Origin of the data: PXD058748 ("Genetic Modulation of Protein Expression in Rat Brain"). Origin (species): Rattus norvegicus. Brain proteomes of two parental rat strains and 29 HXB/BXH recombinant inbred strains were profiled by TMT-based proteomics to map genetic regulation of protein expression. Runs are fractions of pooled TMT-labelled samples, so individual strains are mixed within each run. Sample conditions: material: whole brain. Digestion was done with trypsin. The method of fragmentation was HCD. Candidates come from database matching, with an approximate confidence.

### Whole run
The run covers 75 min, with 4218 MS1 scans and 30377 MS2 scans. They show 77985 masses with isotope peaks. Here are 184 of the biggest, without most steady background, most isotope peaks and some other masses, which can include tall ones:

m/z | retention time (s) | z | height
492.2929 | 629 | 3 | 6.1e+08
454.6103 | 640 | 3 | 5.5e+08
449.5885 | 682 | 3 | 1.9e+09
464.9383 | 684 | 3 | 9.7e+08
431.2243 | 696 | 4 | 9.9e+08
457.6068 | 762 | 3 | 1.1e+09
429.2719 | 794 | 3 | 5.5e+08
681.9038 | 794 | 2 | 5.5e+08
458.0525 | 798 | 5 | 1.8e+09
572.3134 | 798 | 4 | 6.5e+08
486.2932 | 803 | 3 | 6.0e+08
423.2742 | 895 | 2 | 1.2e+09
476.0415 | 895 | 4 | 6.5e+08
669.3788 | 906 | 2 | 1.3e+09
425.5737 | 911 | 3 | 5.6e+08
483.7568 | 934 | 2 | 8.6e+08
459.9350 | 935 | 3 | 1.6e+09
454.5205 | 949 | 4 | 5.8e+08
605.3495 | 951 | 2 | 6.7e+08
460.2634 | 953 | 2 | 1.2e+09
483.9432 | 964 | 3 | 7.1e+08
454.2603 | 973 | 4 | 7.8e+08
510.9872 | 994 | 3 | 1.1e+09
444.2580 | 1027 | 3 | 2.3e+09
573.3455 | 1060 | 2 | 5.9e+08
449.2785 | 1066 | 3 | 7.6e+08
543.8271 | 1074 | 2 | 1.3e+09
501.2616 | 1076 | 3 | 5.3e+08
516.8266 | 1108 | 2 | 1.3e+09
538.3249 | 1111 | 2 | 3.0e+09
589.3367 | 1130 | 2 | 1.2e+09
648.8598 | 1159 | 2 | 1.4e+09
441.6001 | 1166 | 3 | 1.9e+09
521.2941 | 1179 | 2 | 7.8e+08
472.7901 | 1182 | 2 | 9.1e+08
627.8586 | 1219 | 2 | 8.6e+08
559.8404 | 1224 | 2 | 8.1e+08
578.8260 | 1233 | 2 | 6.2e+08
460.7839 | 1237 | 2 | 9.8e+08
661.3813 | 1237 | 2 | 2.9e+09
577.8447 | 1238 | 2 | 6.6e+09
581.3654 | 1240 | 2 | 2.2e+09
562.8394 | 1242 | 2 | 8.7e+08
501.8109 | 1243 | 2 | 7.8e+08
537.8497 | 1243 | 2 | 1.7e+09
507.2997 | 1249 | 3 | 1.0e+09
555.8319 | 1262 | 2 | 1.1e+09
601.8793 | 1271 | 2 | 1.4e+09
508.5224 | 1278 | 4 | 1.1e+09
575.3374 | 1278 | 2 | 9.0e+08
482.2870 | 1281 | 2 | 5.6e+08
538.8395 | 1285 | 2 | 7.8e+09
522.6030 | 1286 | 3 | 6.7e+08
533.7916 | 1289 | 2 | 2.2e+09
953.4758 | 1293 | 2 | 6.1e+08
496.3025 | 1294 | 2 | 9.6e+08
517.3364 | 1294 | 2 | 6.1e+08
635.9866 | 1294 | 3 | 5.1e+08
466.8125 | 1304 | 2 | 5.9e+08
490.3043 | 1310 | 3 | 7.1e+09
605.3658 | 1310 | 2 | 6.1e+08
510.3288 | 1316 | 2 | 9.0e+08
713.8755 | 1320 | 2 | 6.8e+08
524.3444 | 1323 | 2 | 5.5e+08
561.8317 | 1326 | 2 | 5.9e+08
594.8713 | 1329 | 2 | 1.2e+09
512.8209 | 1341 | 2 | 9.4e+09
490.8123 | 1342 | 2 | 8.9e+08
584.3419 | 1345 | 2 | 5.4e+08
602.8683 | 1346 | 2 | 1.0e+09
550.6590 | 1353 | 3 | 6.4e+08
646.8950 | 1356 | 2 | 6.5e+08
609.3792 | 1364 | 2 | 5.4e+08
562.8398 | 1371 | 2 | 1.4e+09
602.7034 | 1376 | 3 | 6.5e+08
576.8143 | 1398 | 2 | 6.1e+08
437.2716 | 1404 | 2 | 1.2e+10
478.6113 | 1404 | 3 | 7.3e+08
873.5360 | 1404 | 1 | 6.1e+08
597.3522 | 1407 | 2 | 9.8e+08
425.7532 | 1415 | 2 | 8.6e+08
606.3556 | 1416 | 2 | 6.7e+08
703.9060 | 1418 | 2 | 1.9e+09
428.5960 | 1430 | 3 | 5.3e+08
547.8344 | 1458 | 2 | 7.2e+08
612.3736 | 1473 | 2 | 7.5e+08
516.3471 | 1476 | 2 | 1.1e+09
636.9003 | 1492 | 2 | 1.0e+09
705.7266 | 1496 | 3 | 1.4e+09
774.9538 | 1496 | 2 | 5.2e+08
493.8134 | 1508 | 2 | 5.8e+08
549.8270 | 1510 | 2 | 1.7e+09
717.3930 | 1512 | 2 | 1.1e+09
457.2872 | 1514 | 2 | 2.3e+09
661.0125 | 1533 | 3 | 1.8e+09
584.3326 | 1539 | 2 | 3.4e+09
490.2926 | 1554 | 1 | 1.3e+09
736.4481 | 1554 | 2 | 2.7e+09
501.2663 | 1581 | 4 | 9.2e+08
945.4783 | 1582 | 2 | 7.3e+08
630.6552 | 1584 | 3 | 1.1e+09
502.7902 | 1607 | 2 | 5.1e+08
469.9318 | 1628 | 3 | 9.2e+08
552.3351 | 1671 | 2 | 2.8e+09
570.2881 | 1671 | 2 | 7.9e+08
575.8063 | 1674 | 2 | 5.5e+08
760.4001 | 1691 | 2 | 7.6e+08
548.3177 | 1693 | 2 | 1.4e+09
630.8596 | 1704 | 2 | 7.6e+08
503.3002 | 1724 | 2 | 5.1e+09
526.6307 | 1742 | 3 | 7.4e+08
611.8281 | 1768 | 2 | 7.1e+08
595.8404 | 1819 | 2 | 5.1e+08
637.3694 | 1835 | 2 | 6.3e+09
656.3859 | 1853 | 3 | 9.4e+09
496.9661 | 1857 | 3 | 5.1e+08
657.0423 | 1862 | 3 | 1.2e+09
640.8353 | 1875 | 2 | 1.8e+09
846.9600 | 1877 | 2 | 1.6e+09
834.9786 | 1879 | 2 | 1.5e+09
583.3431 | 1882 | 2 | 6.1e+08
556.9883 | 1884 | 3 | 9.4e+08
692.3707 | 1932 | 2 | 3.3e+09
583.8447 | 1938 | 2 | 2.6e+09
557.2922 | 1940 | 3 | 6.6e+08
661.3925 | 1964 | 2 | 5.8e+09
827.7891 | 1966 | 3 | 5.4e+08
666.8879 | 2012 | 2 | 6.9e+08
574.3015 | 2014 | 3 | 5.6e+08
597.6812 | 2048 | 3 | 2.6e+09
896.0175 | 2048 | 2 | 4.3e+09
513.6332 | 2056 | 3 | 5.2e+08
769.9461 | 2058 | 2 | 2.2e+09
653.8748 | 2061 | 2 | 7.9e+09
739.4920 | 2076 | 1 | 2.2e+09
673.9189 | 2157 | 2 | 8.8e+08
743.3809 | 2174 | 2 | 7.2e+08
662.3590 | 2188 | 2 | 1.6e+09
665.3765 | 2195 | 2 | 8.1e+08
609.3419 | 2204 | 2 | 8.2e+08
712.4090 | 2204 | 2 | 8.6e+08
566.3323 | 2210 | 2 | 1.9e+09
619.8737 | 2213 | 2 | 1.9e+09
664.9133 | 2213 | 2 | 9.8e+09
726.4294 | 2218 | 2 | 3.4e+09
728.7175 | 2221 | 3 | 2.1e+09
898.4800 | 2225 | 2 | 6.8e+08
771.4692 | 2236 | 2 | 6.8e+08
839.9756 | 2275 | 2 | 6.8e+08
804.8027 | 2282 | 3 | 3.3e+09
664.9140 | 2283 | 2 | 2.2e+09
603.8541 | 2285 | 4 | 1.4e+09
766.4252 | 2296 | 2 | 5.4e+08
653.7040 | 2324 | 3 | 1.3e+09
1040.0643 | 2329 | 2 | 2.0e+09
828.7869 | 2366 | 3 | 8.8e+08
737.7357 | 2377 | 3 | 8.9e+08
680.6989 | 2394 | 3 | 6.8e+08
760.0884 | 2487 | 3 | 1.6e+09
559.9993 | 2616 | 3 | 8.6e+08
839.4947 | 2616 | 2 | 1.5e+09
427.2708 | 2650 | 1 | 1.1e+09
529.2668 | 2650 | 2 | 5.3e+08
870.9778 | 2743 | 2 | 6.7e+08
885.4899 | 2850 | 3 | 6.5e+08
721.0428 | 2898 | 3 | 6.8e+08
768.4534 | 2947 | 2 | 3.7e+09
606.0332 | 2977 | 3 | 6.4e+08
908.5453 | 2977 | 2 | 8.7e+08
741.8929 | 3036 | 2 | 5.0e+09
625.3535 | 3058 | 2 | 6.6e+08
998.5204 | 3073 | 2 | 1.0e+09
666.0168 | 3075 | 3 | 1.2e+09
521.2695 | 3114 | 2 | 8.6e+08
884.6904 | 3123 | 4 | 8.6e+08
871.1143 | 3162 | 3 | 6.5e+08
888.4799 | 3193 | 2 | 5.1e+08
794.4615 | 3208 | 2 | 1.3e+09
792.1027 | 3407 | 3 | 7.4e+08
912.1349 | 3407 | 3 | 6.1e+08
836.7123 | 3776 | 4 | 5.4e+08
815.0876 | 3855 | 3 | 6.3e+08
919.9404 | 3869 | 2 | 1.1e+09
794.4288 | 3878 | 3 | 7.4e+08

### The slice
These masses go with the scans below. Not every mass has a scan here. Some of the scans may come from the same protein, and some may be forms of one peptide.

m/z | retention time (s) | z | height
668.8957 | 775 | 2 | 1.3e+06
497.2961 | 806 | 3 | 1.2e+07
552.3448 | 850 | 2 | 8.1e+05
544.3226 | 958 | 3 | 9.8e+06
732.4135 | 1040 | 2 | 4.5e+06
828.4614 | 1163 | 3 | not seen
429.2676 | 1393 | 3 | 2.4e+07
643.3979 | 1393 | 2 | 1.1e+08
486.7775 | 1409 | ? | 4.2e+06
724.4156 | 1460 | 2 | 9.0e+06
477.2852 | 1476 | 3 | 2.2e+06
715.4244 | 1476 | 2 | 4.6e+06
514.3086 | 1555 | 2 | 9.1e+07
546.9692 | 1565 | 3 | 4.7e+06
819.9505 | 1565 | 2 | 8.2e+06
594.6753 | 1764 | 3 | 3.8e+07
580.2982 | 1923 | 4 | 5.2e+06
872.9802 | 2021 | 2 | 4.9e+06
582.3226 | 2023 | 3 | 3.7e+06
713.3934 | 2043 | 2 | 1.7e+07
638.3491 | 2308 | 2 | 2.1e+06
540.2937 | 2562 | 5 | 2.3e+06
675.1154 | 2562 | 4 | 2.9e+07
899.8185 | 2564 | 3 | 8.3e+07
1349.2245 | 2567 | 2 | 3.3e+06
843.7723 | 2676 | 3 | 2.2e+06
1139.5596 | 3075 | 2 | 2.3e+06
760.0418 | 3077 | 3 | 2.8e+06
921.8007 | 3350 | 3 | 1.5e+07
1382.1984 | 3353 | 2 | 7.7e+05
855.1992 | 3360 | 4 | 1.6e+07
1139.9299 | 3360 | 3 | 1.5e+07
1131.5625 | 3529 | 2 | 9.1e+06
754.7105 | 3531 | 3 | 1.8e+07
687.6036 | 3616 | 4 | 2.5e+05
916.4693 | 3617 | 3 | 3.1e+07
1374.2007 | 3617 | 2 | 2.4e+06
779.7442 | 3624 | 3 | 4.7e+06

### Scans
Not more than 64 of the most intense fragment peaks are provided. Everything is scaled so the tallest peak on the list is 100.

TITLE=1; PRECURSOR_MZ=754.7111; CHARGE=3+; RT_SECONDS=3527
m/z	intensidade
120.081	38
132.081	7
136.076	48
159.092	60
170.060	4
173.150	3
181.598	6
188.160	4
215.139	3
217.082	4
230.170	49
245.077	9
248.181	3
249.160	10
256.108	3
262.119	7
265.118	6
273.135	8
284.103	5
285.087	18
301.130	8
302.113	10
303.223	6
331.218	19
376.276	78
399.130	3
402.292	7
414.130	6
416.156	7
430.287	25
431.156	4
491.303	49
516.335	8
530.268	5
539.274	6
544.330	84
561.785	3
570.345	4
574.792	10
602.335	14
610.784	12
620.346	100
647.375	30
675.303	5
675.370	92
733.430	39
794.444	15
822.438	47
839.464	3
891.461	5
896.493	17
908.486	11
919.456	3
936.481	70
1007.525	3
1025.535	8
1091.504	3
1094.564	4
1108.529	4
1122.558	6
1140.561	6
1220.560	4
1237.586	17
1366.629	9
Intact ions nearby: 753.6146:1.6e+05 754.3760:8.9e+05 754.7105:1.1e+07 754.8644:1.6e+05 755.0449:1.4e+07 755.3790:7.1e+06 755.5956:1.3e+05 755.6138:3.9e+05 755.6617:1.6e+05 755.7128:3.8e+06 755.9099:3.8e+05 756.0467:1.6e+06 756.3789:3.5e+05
Likeliest peptide: (tmt)-TVNMFNWDEYIEDK(tmt), probability 99%
Fragment matches:
immonium F: 120.081
immonium Y: 136.076
immonium W: 159.092
int(DE-28): 217.082
intact tag: 230.170
int(DE): 245.077
int(FN): 262.119
int(NW-28): 273.135
int(NW): 301.130
int(WD): 302.113
a1: 303.223
b1: 331.218
y1: 376.276
a2: 402.292
int(NWD): 416.156
b2: 430.287
int(WDE): 431.156
y2: 491.303
a3: 516.335
b3: 544.330
y7-18^2: 561.785
y3-18: 602.335
y3: 620.346
a4: 647.375
b4: 675.370
y4: 733.430
a5: 794.444
b5: 822.438
y5: 896.493
a6: 908.486
b6-17: 919.456
b6: 936.481
y6-18: 1007.525
y6: 1025.535
a7: 1094.564
b7: 1122.558
y7: 1140.561
b8-17: 1220.560
b8: 1237.586
b9: 1366.629

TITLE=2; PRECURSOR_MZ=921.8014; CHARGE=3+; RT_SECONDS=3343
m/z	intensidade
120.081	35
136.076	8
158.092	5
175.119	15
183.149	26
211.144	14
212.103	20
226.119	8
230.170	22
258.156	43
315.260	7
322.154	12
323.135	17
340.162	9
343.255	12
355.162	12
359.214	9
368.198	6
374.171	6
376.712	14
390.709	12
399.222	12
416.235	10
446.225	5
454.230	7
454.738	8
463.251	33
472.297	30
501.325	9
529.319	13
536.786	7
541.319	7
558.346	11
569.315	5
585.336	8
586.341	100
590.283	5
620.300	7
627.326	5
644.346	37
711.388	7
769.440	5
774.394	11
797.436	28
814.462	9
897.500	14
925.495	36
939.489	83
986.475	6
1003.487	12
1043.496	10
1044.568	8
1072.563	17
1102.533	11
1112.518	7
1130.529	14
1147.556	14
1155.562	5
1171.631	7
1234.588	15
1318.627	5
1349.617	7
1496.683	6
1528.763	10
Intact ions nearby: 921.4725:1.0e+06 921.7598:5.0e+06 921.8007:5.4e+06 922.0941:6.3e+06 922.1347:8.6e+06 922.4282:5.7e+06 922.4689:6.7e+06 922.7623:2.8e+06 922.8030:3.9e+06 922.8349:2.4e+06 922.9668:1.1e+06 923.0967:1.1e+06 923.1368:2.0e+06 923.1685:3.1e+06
Likeliest peptide: (tmt)-IENPNQFVPLYTDPQEVLDM(ox)R, probability 99%
Fragment matches:
immonium F: 120.081
immonium Y: 136.076
y1-17: 158.092
y1: 175.119
intact tag: 230.170
y2-64: 258.156
a1: 315.260
y2: 322.154
int(PNQ): 340.162
b1: 343.255
int(PQE): 355.162
int(PQEV): 454.230
b2: 472.297
a3: 558.346
b3-17: 569.315
y5-64: 585.336
b3: 586.341
int(PLYTD): 590.283
a5: 769.440
b5: 797.436
a6: 897.500
b6: 925.495
y8-64: 939.489
y8: 1003.487
a7: 1044.568
b7: 1072.563
y10-64: 1155.562
b8: 1171.631
y11-64: 1318.627
y13-64: 1528.763

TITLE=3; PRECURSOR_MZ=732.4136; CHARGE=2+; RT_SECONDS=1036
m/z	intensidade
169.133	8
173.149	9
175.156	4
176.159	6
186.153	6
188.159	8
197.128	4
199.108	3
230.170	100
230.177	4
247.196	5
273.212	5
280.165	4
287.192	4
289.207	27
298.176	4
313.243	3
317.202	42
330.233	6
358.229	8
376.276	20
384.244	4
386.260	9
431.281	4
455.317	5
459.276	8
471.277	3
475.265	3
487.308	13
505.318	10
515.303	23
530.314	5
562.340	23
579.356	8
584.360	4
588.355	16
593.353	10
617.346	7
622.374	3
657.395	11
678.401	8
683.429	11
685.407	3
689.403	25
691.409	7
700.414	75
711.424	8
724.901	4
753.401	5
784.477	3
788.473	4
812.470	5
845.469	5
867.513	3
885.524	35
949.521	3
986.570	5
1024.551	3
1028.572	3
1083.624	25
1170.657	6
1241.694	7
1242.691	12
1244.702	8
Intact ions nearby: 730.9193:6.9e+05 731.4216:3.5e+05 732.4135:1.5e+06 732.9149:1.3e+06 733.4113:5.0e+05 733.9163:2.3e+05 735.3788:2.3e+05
Likeliest peptide: (tmt)-SPTPVTM(ox)EK(tmt), probability 99%
Fragment matches:
intact tag: 230.170
int(TPV-18): 280.165
a1: 289.207
int(TPV): 298.176
b1: 317.202
y1: 376.276
a2: 386.260
y6^2: 475.265
a3: 487.308
y2: 505.318
b3: 515.303
y3-64: 588.355
a5: 683.429
y4-64: 689.403
precursor-64^2: 700.414
b5: 711.424
y4: 753.401
a6: 784.477
y5-64: 788.473
b6: 812.470
y6-64: 885.524
y6: 949.521
y7-64: 986.570
b8-64: 1024.551
y8-64: 1083.624

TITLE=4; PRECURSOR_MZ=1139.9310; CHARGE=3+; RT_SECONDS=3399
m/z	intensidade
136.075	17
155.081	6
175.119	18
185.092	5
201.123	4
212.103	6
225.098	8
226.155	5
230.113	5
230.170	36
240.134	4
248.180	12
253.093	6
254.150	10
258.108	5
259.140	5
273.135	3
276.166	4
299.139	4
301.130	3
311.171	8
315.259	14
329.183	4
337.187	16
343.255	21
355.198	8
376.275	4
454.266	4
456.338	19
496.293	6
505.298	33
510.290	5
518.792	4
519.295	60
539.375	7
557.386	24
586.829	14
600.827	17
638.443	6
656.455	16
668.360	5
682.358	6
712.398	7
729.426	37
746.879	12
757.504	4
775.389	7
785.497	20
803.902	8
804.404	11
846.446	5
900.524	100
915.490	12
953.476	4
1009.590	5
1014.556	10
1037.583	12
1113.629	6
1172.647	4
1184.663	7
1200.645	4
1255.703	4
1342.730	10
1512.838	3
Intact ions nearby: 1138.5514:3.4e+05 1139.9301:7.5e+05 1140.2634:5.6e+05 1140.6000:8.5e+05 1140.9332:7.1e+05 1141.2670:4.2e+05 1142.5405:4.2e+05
Likeliest peptide: (tmt)-ILTVEDHYYEGGIGEAVSAAVVGEPGVTVTR, probability 99%
Fragment matches:
immonium Y: 136.075
int(PG): 155.081
y1: 175.119
int(TV): 201.123
int(SAA-18): 212.103
int(DH-28): 225.098
int(SAA): 230.113
intact tag: 230.170
int(DH): 253.093
int(PGV): 254.150
int(GEA): 258.108
y2-17: 259.140
int(HY-28): 273.135
y2: 276.166
int(HY): 301.130
a1: 315.259
int(AVSA): 329.183
b1: 343.255
int(PGVT): 355.198
int(PGVTV): 454.266
b2: 456.338
b7-18^2: 510.290
b7^2: 519.295
b3-18: 539.375
b3: 557.386
b8^2: 600.827
b4-18: 638.443
b4: 656.455
b9^2: 682.358
y7-17: 712.398
y7: 729.426
b10^2: 746.879
a5: 757.504
b11^2: 775.389
b5: 785.497
b12^2: 803.902
b12^2 13C: 804.404
b6: 900.524
y9: 915.490
b15^2: 953.476
a7: 1009.590
y10: 1014.556
b7: 1037.583
y11: 1113.629
a8: 1172.647
y12: 1184.663
b8: 1200.645
y13: 1255.703
y14: 1342.730
y16: 1512.838

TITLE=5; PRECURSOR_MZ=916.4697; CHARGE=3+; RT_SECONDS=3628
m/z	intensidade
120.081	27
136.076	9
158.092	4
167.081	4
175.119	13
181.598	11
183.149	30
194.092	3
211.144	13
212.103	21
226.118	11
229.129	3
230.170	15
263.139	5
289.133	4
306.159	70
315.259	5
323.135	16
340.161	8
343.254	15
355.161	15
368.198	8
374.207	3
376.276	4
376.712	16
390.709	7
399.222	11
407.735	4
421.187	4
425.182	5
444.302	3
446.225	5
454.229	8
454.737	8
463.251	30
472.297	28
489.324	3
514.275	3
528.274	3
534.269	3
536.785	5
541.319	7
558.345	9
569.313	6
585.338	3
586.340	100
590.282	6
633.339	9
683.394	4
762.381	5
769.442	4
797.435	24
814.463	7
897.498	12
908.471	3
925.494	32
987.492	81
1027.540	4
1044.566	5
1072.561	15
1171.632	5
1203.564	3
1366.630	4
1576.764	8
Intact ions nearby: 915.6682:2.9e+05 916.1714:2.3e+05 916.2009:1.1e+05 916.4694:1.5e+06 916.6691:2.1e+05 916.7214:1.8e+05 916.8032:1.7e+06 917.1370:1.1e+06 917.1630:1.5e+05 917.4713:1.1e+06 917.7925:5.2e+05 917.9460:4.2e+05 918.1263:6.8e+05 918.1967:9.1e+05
Compared with scan 2, the neutral mass is about 16.00 Da lighter. Shared peaks include scan 2's b1, b2, b3, b5, b6, b7, b8 and y1. Shifted by that mass: that scan's y2 to 306.159, y8 to 987.492.
Likeliest peptide: (tmt)-IENPNQFVPLYTDPQEVLDMR, probability 99%
Fragment matches:
immonium F: 120.081
immonium Y: 136.076
y1-17: 158.092
y1: 175.119
int(PL-28): 183.149
int(PL): 211.144
int(NP): 212.103
int(PQ): 226.118
intact tag: 230.170
y2-17: 289.133
y2: 306.159
a1: 315.259
int(PNQ): 340.161
b1: 343.254
int(PQE): 355.161
int(PLY): 374.207
y3: 421.187
a2: 444.302
int(PQEV): 454.229
b2: 472.297
y4: 534.269
a3: 558.345
b3-17: 569.313
b3: 586.340
int(PLYTD): 590.282
y5: 633.339
b4: 683.394
y6: 762.381
a5: 769.442
b5: 797.435
a6: 897.498
b6-17: 908.471
b6: 925.494
y8: 987.492
a7: 1044.566
b7: 1072.561
b8: 1171.632
y10: 1203.564
y11: 1366.630
y13: 1576.764

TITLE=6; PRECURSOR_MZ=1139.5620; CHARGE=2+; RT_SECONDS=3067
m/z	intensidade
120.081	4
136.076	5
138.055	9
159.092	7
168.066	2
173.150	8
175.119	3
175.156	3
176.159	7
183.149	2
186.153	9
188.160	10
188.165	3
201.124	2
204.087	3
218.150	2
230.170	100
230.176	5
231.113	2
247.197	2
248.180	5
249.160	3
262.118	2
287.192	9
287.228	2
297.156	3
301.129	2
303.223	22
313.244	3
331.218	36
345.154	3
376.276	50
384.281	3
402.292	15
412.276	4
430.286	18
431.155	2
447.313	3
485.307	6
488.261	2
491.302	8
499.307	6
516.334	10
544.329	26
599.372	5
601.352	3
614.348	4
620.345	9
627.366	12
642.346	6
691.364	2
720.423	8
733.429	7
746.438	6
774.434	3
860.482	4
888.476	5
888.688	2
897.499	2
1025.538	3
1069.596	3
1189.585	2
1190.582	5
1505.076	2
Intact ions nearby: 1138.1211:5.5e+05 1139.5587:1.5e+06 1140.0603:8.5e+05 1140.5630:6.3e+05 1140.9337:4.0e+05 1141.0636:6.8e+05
Compared with scan 1, this peptide measures about 16.00 Da heavier. Recurring here: that scan's b1, b2, b3, y1, y2, y3, y4 and y6. Moved by the same mass: scan 1's b4 to 691.364.
Likeliest peptide: (tmt)-TVNM(ox)FNWDEYIEDK(tmt), probability 99%
Fragment matches:
immonium F: 120.081
immonium Y: 136.076
immonium W: 159.092
intact tag: 230.170
int(FN): 262.118
int(NW): 301.129
a1: 303.223
b1: 331.218
y1: 376.276
a2: 402.292
b2-18: 412.276
b2: 430.286
int(WDE): 431.155
y2: 491.302
a3: 516.334
b3: 544.329
y3: 620.345
b4-64: 627.366
b4: 691.364
y4: 733.429
b5-64: 774.434
b6-64: 888.476
y6: 1025.538
b8-64: 1189.585

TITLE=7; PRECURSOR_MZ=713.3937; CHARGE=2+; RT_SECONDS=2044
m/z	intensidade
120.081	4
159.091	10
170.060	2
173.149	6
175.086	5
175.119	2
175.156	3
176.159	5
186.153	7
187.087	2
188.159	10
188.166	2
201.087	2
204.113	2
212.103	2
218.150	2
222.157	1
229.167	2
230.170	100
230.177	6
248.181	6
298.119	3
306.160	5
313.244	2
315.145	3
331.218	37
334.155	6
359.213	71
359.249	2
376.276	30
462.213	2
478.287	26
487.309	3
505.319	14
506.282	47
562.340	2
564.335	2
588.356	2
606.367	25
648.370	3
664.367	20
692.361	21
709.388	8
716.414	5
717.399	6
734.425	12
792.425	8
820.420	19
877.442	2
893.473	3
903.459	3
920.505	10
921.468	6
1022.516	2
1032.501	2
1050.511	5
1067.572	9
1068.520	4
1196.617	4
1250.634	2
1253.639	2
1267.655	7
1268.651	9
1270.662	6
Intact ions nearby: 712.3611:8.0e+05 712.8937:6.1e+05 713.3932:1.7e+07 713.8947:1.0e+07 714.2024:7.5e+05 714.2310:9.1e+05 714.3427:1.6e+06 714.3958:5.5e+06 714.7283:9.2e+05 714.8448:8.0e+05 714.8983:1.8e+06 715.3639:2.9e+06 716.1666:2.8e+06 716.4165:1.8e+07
Likeliest peptide: (tmt)-EFWQTEK(tmt), probability 99%
Fragment matches:
immonium F: 120.081
immonium W: 159.091
intact tag: 230.170
int(FW-28): 306.160
int(WQ): 315.145
a1: 331.218
int(FW): 334.155
b1: 359.213
y1-17: 359.249
y1: 376.276
int(FWQ): 462.213
a2: 478.287
y2-18: 487.309
y2: 505.319
b2: 506.282
y3-18: 588.356
y3: 606.367
a3: 664.367
b3: 692.361
y4-18: 716.414
y4-17: 717.399
y4: 734.425
a4: 792.425
b4: 820.420
a5: 893.473
b5-18: 903.459
y5: 920.505
b5: 921.468
a6: 1022.516
b6-18: 1032.501
b6: 1050.511
y6: 1067.572

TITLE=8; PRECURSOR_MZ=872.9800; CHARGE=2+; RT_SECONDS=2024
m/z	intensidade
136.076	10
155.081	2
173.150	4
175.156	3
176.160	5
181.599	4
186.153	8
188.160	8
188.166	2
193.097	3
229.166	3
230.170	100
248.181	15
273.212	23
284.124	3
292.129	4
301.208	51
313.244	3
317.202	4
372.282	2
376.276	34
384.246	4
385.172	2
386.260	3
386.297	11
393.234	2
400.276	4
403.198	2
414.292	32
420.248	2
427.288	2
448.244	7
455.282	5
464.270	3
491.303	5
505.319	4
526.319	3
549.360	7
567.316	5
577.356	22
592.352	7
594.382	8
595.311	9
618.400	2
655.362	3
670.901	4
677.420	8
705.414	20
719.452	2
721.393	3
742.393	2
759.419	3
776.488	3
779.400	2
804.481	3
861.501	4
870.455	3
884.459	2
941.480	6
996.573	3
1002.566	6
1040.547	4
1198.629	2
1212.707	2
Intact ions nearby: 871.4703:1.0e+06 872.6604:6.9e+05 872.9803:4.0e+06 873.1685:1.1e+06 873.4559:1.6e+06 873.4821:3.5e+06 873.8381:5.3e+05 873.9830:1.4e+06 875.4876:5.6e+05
Likeliest peptide: (tmt)-ALYQVGYETDK(tmt), probability 99%
Fragment matches:
immonium Y: 136.076
intact tag: 230.170
a1: 273.212
int(YQ): 292.129
b1: 301.208
y1: 376.276
a2: 386.297
b2: 414.292
y2: 491.303
a3: 549.360
b3: 577.356
y3: 592.352
a4: 677.420
b4: 705.414
y4: 721.393
a5: 776.488
b5: 804.481
b6: 861.501
y5: 884.459
y6: 941.480
y7: 1040.547

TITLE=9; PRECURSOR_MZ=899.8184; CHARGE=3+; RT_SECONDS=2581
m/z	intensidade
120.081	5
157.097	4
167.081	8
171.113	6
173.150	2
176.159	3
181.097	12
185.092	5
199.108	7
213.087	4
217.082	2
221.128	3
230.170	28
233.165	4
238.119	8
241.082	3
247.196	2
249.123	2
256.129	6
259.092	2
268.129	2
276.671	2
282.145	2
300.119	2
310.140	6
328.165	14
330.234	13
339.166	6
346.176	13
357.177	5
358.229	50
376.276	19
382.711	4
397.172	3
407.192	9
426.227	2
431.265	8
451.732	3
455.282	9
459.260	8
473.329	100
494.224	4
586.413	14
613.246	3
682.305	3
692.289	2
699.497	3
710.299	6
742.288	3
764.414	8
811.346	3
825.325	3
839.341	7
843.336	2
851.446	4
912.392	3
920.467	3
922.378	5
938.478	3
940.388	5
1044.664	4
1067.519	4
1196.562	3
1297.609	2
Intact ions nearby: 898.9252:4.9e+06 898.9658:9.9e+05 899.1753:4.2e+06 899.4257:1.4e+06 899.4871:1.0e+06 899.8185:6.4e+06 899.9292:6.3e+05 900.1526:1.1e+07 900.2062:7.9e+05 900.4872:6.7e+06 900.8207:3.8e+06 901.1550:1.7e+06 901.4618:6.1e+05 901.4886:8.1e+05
Likeliest peptide: (tmt)-QPPPDSSEETPSATPTFIIPK(tmt), probability 99%
Fragment matches:
immonium F: 120.081
int(PS-28): 157.097
int(PS-18): 167.081
int(TP-28): 171.113
int(TP-18): 181.097
int(PS): 185.092
int(TP): 199.108
int(PD): 213.087
int(SE): 217.082
int(TF-28): 221.128
intact tag: 230.170
int(PSA-18): 238.119
int(EE-18): 241.082
int(TF): 249.123
int(PSA): 256.129
int(EE): 259.092
int(PDS): 300.119
int(PPD): 310.140
int(PTF-18): 328.165
a1: 330.234
int(PTF): 346.176
int(TPSA): 357.177
b1: 358.229
y1: 376.276
int(PPDS): 397.172
int(PPPD): 407.192
b2: 455.282
int(PTFI): 459.260
y2: 473.329
int(PPPDS): 494.224
y3: 586.413
int(PPDSSE): 613.246
y4: 699.497
b5: 764.414
b6: 851.446
b7-18: 920.467
b7: 938.478
y7: 1044.664
b8: 1067.519
b9: 1196.562
b10: 1297.609

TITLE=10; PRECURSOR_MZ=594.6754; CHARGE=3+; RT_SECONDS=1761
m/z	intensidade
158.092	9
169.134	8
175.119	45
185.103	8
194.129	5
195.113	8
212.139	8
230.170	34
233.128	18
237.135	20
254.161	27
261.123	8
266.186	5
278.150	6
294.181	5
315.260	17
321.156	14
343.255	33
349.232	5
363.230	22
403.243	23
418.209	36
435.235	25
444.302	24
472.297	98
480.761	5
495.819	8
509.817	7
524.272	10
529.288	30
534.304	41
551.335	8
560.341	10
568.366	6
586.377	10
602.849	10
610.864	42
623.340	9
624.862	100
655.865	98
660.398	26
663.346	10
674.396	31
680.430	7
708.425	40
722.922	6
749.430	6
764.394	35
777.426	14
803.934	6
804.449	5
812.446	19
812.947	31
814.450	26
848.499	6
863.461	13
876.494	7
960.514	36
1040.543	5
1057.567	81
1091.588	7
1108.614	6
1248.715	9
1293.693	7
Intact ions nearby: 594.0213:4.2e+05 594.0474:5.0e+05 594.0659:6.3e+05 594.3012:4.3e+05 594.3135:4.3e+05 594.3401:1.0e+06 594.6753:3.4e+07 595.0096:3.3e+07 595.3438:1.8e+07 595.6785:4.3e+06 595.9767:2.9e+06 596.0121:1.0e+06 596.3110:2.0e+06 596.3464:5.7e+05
Likeliest peptide: (tmt)-LEPRPPVTEVPYR, probability 99%
Fragment matches:
y1-17: 158.092
y1: 175.119
int(PP): 195.113
intact tag: 230.170
int(PY-28): 233.128
int(PR): 254.161
int(PY): 261.123
int(PPV): 294.181
a1: 315.260
y2-17: 321.156
b1: 343.255
b4^2: 363.230
b5-17^2: 403.243
y3-17: 418.209
y3: 435.235
a2: 444.302
b2: 472.297
y8^2: 480.761
b7^2: 509.817
int(PPVTE): 524.272
y9^2: 529.288
y4: 534.304
b3-18: 551.335
b8^2: 560.341
int(PPVTEV): 623.340
b9^2: 624.862
y11^2: 655.865
y5: 663.346
b10^2: 674.396
b4-17: 708.425
b11^2: 722.922
y6: 764.394
b12^2: 804.449
y7: 863.461
y8: 960.514
y9-17: 1040.543
y9: 1057.567
b9: 1248.715
y11-17: 1293.693

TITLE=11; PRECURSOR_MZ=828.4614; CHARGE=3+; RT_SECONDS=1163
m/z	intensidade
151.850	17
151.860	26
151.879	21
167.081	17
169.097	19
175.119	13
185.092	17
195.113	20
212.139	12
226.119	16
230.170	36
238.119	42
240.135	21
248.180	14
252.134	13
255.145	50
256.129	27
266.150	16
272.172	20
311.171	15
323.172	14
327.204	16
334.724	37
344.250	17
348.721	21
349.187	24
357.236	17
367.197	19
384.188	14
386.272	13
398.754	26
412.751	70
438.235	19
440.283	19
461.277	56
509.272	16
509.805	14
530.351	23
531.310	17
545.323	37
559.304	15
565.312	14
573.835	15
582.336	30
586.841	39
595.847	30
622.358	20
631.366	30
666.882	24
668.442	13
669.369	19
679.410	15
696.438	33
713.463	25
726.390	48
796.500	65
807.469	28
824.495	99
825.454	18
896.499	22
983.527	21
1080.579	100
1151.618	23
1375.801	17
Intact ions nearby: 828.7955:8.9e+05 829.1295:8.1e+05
Likeliest peptide: (tmt)-RAPAAQPPATAAAPSAVGSPAAAPR, probability 99%
Fragment matches:
int(PS-18): 167.081
int(AP): 169.097
y1: 175.119
int(PS): 185.092
int(PP): 195.113
int(QP): 226.119
intact tag: 230.170
int(APS-18): 238.119
int(APA): 240.135
y2-17: 255.145
int(APS): 256.129
int(PPA): 266.150
y2: 272.172
int(APAA): 311.171
int(QPP): 323.172
b5^2: 348.721
int(PPAT): 367.197
b1: 386.272
b6^2: 412.751
int(PPATA): 438.235
b2-17: 440.283
b7^2: 461.277
int(PPATAA): 509.272
b8^2: 509.805
b9^2: 545.323
y6-17: 565.312
y6: 582.336
b10-18^2: 586.841
b10^2: 595.847
b11-18^2: 622.358
b11^2: 631.366
b12^2: 666.882
a5: 668.442
y7: 669.369
b5-17: 679.410
b5: 696.438
y8: 726.390
a6: 796.500
b6-17: 807.469
b6: 824.495
y9: 825.454
y10: 896.499
y11: 983.527
y12: 1080.579
y13: 1151.618

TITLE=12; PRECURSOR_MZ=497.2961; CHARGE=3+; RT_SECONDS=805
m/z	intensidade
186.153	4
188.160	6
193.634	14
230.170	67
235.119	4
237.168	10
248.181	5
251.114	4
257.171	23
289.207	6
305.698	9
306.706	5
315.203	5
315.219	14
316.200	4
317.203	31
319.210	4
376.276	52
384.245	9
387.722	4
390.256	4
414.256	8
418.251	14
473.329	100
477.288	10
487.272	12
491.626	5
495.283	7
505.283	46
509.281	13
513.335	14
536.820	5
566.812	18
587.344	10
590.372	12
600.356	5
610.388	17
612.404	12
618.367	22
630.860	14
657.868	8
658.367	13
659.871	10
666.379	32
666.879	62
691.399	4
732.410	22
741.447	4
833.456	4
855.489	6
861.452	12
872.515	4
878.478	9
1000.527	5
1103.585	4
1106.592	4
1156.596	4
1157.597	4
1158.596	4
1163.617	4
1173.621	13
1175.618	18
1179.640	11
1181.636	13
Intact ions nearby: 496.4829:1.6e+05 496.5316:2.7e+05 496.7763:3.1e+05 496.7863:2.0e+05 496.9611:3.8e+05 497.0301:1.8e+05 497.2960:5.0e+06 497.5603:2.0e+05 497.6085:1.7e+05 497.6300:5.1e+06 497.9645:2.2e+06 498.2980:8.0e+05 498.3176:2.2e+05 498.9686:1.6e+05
Likeliest peptide: (tmt)-STSLNERPK(tmt), probability 99%
Fragment matches:
intact tag: 230.170
y2^2: 237.168
a1: 289.207
y3-17^2: 306.706
y3^2: 315.219
b1: 317.203
y1: 376.276
a2: 390.256
b2: 418.251
y2: 473.329
a3: 477.288
b3-18: 487.272
precursor-17^3: 491.626
b3: 505.283
b7^2: 509.281
y7^2: 536.820
y8^2: 587.344
a4: 590.372
b4-18: 600.356
y3-17: 612.404
b4: 618.367
b5: 732.410
y4-17: 741.447
a6: 833.456
y5-17: 855.489
b6: 861.452
y5: 872.515
b7-17: 1000.527

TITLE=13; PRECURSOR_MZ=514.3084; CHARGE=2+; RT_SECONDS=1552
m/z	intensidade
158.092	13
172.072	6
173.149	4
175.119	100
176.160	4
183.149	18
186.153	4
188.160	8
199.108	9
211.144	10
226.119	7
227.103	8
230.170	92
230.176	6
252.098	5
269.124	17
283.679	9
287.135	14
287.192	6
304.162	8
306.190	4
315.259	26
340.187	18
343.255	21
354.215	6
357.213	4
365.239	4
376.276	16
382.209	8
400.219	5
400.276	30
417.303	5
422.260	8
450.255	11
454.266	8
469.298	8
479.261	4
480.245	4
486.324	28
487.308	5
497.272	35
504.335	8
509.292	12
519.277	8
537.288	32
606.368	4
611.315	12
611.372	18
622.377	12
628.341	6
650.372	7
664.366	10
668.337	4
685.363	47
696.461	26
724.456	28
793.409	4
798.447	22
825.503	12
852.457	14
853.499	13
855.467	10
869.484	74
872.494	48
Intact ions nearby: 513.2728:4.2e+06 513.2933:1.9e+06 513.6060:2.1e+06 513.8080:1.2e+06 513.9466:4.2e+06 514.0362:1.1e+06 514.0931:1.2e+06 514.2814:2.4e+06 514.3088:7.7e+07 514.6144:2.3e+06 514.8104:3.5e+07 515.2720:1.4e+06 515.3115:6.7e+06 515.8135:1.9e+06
Likeliest peptide: (tmt)-IGNPLER, probability 98%
Fragment matches:
y1-17: 158.092
y1: 175.119
intact tag: 230.170
int(GNP): 269.124
y2-17: 287.135
y2: 304.162
a1: 315.259
int(PLE): 340.187
b1: 343.255
int(GNPL): 382.209
y3-17: 400.219
b2: 400.276
a3: 486.324
y4-17: 497.272
y5-17: 611.315
b4: 611.372
y5: 628.341
y6-17: 668.337
y6: 685.363
a5: 696.461
b5: 724.456
a6: 825.503
b6: 853.499

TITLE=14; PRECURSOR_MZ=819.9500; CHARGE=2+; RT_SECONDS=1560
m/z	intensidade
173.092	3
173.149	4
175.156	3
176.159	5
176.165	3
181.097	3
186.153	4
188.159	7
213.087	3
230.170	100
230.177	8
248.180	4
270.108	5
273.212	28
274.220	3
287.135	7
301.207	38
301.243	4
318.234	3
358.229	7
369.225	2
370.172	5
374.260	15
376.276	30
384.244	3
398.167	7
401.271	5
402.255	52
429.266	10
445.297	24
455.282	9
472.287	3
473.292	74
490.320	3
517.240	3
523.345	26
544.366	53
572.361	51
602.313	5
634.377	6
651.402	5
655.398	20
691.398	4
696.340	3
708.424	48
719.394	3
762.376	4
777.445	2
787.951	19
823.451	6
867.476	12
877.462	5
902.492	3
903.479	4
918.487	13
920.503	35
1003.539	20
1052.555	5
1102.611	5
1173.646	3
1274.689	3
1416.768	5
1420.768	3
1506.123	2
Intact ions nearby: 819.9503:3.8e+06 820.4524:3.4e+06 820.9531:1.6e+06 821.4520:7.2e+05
Likeliest peptide: (tmt)-ATAVM(ox)PDGQFK(tmt), probability 99%
Fragment matches:
int(TA): 173.092
int(PD): 213.087
intact tag: 230.170
int(PDG): 270.108
a1: 273.212
b1: 301.207
a2: 374.260
y1: 376.276
b2-18: 384.244
int(PDGQ): 398.167
b2: 402.255
a3: 445.297
b3-18: 455.282
b3: 473.292
y2: 523.345
a4: 544.366
b4: 572.361
y3-17: 634.377
y3: 651.402
b5-64: 655.398
y4-17: 691.398
y4: 708.424
b5: 719.394
precursor-64^2: 787.951
y5: 823.451
b7-64: 867.476
y6-18: 902.492
y6-17: 903.479
y6: 920.503
y7-64: 1003.539
b9-64: 1052.555
y8-64: 1102.611
y9-64: 1173.646
y10-64: 1274.689

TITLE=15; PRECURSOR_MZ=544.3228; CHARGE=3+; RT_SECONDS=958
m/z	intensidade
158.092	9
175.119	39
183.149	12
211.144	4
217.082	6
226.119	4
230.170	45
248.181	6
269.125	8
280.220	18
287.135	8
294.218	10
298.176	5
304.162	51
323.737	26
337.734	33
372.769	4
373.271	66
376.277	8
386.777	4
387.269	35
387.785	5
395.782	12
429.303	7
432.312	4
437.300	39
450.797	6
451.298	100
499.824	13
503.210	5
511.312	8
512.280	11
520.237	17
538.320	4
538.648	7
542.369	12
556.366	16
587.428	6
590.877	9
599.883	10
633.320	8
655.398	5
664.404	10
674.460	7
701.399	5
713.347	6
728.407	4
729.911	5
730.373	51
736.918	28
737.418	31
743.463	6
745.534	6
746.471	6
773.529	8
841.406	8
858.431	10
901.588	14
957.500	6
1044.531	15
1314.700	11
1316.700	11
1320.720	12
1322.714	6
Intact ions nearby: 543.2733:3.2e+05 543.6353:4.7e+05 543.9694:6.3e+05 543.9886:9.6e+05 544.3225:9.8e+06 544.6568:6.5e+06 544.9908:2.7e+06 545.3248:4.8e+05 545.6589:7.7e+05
Likeliest peptide: (tmt)-K(tmt)SVQPISEER, probability 99%
Fragment matches:
y1-17: 158.092
y1: 175.119
int(PI-28): 183.149
int(PI): 211.144
int(SE): 217.082
int(QP): 226.119
intact tag: 230.170
y2-17: 287.135
b1^2: 294.218
int(PIS): 298.176
y2: 304.162
b2^2: 337.734
b3^2: 387.269
b4^2: 451.298
b5^2: 499.824
y4-17: 503.210
y4: 520.237
precursor-18^3: 538.320
precursor-17^3: 538.648
b6^2: 556.366
b1: 587.428
b7-18^2: 590.877
b7^2: 599.883
y5: 633.320
b8-18^2: 655.398
b8^2: 664.404
b2: 674.460
y6-17: 713.347
y6: 730.373
a3: 745.534
b3: 773.529
y7-17: 841.406
y7: 858.431
b4: 901.588
y8: 957.500
y9: 1044.531

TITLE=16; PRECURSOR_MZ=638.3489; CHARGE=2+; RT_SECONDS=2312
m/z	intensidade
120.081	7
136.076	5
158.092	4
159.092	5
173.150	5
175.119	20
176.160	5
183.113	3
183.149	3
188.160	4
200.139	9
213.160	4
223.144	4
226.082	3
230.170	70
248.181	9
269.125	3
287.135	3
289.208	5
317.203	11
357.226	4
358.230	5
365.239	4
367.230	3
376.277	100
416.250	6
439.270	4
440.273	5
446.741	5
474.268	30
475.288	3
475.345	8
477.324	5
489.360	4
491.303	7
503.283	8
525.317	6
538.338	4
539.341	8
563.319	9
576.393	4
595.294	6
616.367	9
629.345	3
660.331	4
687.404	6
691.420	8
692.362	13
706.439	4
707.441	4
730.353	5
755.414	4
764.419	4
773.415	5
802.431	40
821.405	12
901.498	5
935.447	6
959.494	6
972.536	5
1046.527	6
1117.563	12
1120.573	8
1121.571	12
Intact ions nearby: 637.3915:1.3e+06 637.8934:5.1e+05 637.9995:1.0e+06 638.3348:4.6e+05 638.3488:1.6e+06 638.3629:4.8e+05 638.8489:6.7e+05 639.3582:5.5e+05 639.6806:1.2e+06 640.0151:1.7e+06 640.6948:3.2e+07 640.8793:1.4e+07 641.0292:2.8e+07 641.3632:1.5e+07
Likeliest peptide: (tmt)-SWLADVAER, probability 99%
Fragment matches:
y1-17: 158.092
immonium W: 159.092
y1: 175.119
intact tag: 230.170
y2-17: 287.135
a1: 289.208
b1: 317.203
y4: 474.268
a2: 475.288
b2: 503.283
b3: 616.367
precursor-18^2: 629.345
y6: 660.331
b4: 687.404
y7: 773.415
b5: 802.431
b6: 901.498
y8: 959.494
b7: 972.536

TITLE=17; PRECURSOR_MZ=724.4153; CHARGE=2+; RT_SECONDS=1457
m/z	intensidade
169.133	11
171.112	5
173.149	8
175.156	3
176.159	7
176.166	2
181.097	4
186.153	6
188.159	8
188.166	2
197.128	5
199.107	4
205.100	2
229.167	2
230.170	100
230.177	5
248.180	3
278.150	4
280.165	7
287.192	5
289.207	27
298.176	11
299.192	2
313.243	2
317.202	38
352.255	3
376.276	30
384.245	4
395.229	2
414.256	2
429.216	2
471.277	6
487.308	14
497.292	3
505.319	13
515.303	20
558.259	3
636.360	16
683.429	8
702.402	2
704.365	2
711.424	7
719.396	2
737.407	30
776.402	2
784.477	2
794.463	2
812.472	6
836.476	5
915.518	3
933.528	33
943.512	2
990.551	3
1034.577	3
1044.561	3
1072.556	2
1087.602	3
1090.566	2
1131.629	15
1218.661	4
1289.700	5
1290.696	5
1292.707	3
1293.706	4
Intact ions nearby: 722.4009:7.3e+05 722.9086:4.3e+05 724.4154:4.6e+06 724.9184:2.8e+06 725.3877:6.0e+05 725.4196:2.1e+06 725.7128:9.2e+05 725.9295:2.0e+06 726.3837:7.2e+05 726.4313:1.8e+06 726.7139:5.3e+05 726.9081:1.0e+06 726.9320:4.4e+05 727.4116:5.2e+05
Against scan 3, the neutral mass is about 16.00 Da lighter. The peaks in common include scan 3's b1, b3, b5, b6, y1 and y2. Shifted by that mass: that scan's y4 to 737.407, y6 to 933.528.
Likeliest peptide: (tmt)-SPTPVTMEK(tmt), probability 99%
Fragment matches:
int(PV-28): 169.133
int(PT-28): 171.112
int(PT-18): 181.097
int(PV): 197.128
int(PT): 199.107
intact tag: 230.170
int(TPV-18): 280.165
a1: 289.207
int(TPV): 298.176
b1: 317.202
y1: 376.276
int(PTPV): 395.229
b2: 414.256
int(PVTM): 429.216
a3: 487.308
b3-18: 497.292
y2: 505.319
b3: 515.303
int(PVTME): 558.259
y3: 636.360
a5: 683.429
b5: 711.424
y4-18: 719.396
y4: 737.407
a6: 784.477
b6-18: 794.463
b6: 812.472
y5: 836.476
y6-18: 915.518
y6: 933.528
b7: 943.512
y7: 1034.577
a8: 1044.561
b8: 1072.556
y8: 1131.629

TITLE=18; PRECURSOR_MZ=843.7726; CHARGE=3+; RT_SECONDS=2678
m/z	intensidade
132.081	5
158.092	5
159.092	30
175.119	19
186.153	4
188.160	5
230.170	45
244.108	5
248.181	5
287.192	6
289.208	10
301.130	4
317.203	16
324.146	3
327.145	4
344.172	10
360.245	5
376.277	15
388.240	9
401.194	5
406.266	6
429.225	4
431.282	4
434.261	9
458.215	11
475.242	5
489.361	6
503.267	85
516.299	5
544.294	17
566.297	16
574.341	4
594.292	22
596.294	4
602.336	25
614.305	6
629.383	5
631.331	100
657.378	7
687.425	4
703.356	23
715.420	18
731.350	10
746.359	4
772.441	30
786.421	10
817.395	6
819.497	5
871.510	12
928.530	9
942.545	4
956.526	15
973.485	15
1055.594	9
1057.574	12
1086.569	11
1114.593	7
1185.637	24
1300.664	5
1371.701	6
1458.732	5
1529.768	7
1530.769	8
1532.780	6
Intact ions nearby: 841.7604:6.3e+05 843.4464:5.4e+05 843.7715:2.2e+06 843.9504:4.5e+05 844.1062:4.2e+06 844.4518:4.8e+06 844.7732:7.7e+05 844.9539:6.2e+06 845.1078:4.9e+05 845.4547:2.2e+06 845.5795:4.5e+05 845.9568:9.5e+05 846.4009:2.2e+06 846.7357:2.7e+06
Likeliest peptide: (tmt)-EGQIEGIVWHC(cam)GDGC(cam)LIK(tmt), probability 90%
Fragment matches:
immonium W: 159.092
intact tag: 230.170
y1: 376.277
a2: 388.240
y2: 489.361
a3: 516.299
b3: 544.294
a4: 629.383
b4: 657.378
b5: 786.421
y5: 819.497
a7: 928.530
b7: 956.526
b8: 1055.594

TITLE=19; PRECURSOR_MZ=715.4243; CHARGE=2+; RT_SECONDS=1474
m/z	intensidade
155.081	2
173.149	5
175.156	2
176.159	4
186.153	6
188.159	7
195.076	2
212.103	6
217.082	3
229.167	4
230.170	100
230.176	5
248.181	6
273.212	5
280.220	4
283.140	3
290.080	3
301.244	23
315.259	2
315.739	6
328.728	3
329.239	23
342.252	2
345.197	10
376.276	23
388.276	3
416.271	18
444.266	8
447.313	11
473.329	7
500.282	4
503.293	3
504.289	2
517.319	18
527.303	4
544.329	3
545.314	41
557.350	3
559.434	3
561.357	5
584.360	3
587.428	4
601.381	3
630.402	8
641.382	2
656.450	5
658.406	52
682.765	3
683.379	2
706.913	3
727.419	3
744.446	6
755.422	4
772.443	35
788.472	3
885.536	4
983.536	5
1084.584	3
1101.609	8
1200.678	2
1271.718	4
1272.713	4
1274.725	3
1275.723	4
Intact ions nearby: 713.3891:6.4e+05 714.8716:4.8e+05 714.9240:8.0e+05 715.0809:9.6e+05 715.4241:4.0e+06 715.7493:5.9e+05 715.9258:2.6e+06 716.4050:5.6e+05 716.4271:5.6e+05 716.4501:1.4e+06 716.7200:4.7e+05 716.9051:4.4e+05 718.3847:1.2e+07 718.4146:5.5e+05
Likeliest peptide: (tmt)-VSELNPNAK(tmt), probability 99%
Fragment matches:
int(NP): 212.103
int(SE): 217.082
intact tag: 230.170
int(PNA): 283.140
a1: 301.244
b1: 329.239
y1: 376.276
a2: 388.276
b2: 416.271
y2: 447.313
a3: 517.319
b3-18: 527.303
y3-17: 544.329
b3: 545.314
y3: 561.357
y4-17: 641.382
precursor-17^2: 706.913
a5: 744.446
b5: 772.443
y6: 885.536
b7: 983.536
y8-17: 1084.584
y8: 1101.609

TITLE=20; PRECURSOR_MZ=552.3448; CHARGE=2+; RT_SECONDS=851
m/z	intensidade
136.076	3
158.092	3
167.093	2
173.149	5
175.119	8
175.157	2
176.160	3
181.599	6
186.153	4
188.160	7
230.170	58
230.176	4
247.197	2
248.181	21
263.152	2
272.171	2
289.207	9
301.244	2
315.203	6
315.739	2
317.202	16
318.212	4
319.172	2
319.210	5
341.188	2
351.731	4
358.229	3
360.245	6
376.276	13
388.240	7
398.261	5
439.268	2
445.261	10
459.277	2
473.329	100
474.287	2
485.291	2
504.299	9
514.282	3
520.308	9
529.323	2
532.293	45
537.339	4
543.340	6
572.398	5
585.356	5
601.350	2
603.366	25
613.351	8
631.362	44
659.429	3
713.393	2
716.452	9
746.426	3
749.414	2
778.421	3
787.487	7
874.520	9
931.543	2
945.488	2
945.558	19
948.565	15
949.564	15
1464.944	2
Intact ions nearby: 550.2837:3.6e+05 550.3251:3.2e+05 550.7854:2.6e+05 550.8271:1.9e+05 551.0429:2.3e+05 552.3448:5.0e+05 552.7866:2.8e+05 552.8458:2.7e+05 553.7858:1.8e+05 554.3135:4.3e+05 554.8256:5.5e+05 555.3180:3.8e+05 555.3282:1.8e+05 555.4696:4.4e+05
Likeliest peptide: (tmt)-SAGSVPK(tmt), probability 99%
Fragment matches:
intact tag: 230.170
a1: 289.207
b1: 317.202
a2: 360.245
y1: 376.276
b2: 388.240
b3: 445.261
y2: 473.329
a4: 504.299
b4-18: 514.282
b4: 532.293
precursor-18^2: 543.340
y3: 572.398
a5: 603.366
b5-18: 613.351
b5: 631.362
y4: 659.429
y5: 716.452
y6: 787.487

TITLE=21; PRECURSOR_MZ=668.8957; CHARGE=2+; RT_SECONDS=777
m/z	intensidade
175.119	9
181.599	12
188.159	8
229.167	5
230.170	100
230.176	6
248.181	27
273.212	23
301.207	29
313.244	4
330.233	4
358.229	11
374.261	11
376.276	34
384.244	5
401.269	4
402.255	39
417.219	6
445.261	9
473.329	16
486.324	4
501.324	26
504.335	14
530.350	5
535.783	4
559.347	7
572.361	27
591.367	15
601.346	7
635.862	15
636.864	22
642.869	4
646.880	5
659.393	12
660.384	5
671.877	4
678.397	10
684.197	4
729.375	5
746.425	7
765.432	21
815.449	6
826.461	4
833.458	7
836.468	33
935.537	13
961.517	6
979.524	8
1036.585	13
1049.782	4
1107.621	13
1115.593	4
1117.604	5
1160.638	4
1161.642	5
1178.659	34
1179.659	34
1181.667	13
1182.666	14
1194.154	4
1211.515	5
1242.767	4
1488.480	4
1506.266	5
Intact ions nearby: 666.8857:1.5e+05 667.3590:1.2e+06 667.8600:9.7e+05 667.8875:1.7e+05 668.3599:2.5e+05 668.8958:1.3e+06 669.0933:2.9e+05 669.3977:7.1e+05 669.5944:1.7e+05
Likeliest peptide: (tmt)-ATVASSSQK(tmt), probability 99%
Fragment matches:
intact tag: 230.170
a1: 273.212
b1: 301.207
a2: 374.261
y1: 376.276
b2-18: 384.244
b2: 402.255
a3: 473.329
y2-18: 486.324
b3: 501.324
y2: 504.335
b4: 572.361
y3: 591.367
b5: 659.393
precursor-17^2: 660.384
y4: 678.397
b6: 746.425
y5: 765.432
b7-18: 815.449
b7: 833.458
y6: 836.468
y7: 935.537
b8: 961.517
y8: 1036.585

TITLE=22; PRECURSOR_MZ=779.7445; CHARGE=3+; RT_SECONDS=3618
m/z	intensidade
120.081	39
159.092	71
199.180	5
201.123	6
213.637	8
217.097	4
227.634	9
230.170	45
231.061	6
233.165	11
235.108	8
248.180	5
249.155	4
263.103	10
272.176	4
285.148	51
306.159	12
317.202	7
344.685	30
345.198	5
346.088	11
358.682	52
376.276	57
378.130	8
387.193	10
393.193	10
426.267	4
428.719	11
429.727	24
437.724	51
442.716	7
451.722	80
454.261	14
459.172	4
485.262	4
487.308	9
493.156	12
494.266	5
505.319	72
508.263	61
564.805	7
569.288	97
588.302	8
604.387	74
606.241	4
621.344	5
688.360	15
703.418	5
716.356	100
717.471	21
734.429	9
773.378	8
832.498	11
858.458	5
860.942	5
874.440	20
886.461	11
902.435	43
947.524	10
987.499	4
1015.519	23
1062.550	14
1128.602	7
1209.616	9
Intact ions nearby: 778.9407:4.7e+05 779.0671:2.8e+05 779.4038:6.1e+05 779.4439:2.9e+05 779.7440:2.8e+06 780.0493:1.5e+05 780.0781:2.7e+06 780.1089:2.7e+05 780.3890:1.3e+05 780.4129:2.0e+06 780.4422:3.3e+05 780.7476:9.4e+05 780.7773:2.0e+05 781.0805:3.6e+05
Likeliest peptide: (tmt)-SHDFWLLFDDDIVEK(tmt), probability 99%
Fragment matches:
immonium F: 120.081
immonium W: 159.092
b2^2: 227.634
intact tag: 230.170
int(DD): 231.061
int(DF-28): 235.108
int(DF): 263.103
b3^2: 285.148
b1: 317.202
int(DDD): 346.088
b4^2: 358.682
y1: 376.276
int(FDD): 378.130
a2: 426.267
b5-18^2: 442.716
b5^2: 451.722
b2: 454.261
int(DDDI): 459.172
y2-18: 487.308
int(FDDD): 493.156
y2: 505.319
b6^2: 508.263
b7^2: 564.805
b3: 569.288
y3: 604.387
a4: 688.360
b4: 716.356
y4: 717.471
y5: 832.498
a5: 874.440
b5: 902.435
y6: 947.524
b6: 1015.519
y7: 1062.550
b7: 1128.602
y8: 1209.616

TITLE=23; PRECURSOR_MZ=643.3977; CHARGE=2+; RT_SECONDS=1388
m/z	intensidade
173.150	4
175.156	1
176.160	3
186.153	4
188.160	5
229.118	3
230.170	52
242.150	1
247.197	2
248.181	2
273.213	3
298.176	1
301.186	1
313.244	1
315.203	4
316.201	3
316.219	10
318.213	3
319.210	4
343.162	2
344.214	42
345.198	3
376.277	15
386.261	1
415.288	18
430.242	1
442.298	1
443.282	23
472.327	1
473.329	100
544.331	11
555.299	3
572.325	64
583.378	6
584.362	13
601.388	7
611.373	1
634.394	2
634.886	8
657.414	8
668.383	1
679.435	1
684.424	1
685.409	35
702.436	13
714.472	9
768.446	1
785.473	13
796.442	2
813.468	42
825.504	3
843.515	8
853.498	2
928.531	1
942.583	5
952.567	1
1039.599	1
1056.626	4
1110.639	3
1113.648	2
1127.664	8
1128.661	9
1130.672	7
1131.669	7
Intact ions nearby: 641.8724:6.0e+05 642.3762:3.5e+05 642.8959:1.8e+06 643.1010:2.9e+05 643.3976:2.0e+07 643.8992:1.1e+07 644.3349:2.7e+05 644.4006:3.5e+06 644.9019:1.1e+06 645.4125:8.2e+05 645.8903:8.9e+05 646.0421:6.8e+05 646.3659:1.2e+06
Likeliest peptide: (tmt)-NVELQPK(tmt), probability 99%
Fragment matches:
int(VE): 229.118
intact tag: 230.170
int(LQ): 242.150
a1: 316.219
b1: 344.214
y1: 376.277
a2: 415.288
b2: 443.282
y2: 473.329
a3: 544.331
b3-17: 555.299
b3: 572.325
y3-18: 583.378
y3-17: 584.362
y3: 601.388
precursor-18^2: 634.394
precursor-17^2: 634.886
a4: 657.414
b4-17: 668.383
b4: 685.409
y4: 714.472
a5: 785.473
b5-17: 796.442
b5: 813.468
y5-18: 825.504
y5: 843.515
y6: 942.583

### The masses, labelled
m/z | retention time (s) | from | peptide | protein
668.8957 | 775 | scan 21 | (tmt)-ATVASSSQK(tmt) | Septin9
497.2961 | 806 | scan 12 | (tmt)-STSLNERPK(tmt) | Tsc2
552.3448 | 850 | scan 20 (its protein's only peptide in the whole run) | (tmt)-SAGSVPK(tmt) | Specc1l (rests on one peptide)
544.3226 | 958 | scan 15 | (tmt)-K(tmt)SVQPISEER | Septin9
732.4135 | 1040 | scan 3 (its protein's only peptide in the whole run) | (tmt)-SPTPVTM(ox)EK(tmt) | Tmem100 (rests on one peptide)
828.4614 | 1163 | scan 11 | (tmt)-RAPAAQPPATAAAPSAVGSPAAAPR | Zbed5
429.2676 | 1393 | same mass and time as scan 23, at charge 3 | (tmt)-NVELQPK(tmt) | Scn2a (or a close relative)
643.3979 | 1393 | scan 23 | (tmt)-NVELQPK(tmt) | Scn2a (or a close relative)
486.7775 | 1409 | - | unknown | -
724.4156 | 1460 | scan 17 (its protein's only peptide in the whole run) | (tmt)-SPTPVTMEK(tmt) | Tmem100 (rests on one peptide)
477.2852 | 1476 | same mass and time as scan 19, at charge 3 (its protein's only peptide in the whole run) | (tmt)-VSELNPNAK(tmt) | Larp4b (rests on one peptide)
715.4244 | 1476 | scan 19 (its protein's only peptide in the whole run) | (tmt)-VSELNPNAK(tmt) | Larp4b (rests on one peptide)
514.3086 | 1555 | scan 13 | (tmt)-IGNPLER | Aldh1l1
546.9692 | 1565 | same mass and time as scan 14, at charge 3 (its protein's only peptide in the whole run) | (tmt)-ATAVM(ox)PDGQFK(tmt) | Prdx1 (rests on one peptide)
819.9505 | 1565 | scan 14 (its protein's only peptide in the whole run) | (tmt)-ATAVM(ox)PDGQFK(tmt) | Prdx1 (rests on one peptide)
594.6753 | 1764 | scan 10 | (tmt)-LEPRPPVTEVPYR | Septin9
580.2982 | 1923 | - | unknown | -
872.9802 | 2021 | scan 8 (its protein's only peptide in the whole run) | (tmt)-ALYQVGYETDK(tmt) | Pcyox1l (rests on one peptide)
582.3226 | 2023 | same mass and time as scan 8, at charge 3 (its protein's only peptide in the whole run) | (tmt)-ALYQVGYETDK(tmt) | Pcyox1l (rests on one peptide)
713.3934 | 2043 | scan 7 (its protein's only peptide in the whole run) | (tmt)-EFWQTEK(tmt) | Micu1 (rests on one peptide)
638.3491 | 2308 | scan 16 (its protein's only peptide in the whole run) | (tmt)-SWLADVAER | Telo2 (rests on one peptide)
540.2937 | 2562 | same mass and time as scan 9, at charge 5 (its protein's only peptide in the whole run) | (tmt)-QPPPDSSEETPSATPTFIIPK(tmt) | Ptpa (rests on one peptide)
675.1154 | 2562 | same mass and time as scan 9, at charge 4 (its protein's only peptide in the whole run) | (tmt)-QPPPDSSEETPSATPTFIIPK(tmt) | Ptpa (rests on one peptide)
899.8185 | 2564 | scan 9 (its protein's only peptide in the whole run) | (tmt)-QPPPDSSEETPSATPTFIIPK(tmt) | Ptpa (rests on one peptide)
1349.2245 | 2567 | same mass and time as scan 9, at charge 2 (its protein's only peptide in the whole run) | (tmt)-QPPPDSSEETPSATPTFIIPK(tmt) | Ptpa (rests on one peptide)
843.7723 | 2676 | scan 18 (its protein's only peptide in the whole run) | (tmt)-EGQIEGIVWHC(cam)GDGC(cam)LIK(tmt) | RNA ligase 1 (Q6AXM9) (rests on one peptide)
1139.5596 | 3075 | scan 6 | (tmt)-TVNM(ox)FNWDEYIEDK(tmt) | Scn2a
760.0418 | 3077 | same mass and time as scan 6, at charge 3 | (tmt)-TVNM(ox)FNWDEYIEDK(tmt) | Scn2a
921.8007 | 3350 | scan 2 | (tmt)-IENPNQFVPLYTDPQEVLDM(ox)R | Add2
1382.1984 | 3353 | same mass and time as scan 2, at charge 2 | (tmt)-IENPNQFVPLYTDPQEVLDM(ox)R | Add2
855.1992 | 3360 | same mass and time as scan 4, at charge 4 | (tmt)-ILTVEDHYYEGGIGEAVSAAVVGEPGVTVTR | a variant or close relative of Tkt
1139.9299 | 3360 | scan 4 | (tmt)-ILTVEDHYYEGGIGEAVSAAVVGEPGVTVTR | a variant or close relative of Tkt
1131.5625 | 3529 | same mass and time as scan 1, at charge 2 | (tmt)-TVNMFNWDEYIEDK(tmt) | Scn2a
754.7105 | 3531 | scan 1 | (tmt)-TVNMFNWDEYIEDK(tmt) | Scn2a
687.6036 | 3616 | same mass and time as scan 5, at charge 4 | (tmt)-IENPNQFVPLYTDPQEVLDMR | Add2
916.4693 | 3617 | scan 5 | (tmt)-IENPNQFVPLYTDPQEVLDMR | Add2
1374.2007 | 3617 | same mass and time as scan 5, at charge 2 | (tmt)-IENPNQFVPLYTDPQEVLDMR | Add2
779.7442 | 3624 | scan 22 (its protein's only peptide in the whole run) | (tmt)-SHDFWLLFDDDIVEK(tmt) | Usp12 (rests on one peptide)

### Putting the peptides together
- Scans 1, 6 and 23: 2 peptides of Sodium channel protein type 2 subunit alpha (Scn2a, P04775). These scans cover residues 310-323 and 1436-1442 of its 2005 residues. 1 of the peptides could also come from a close relative.
- Scans 10, 15 and 21: 3 peptides of Septin-9 (Septin9, Q9QZR6). These scans cover residues 36-44, 205-217 and 306-315 of its 564 residues.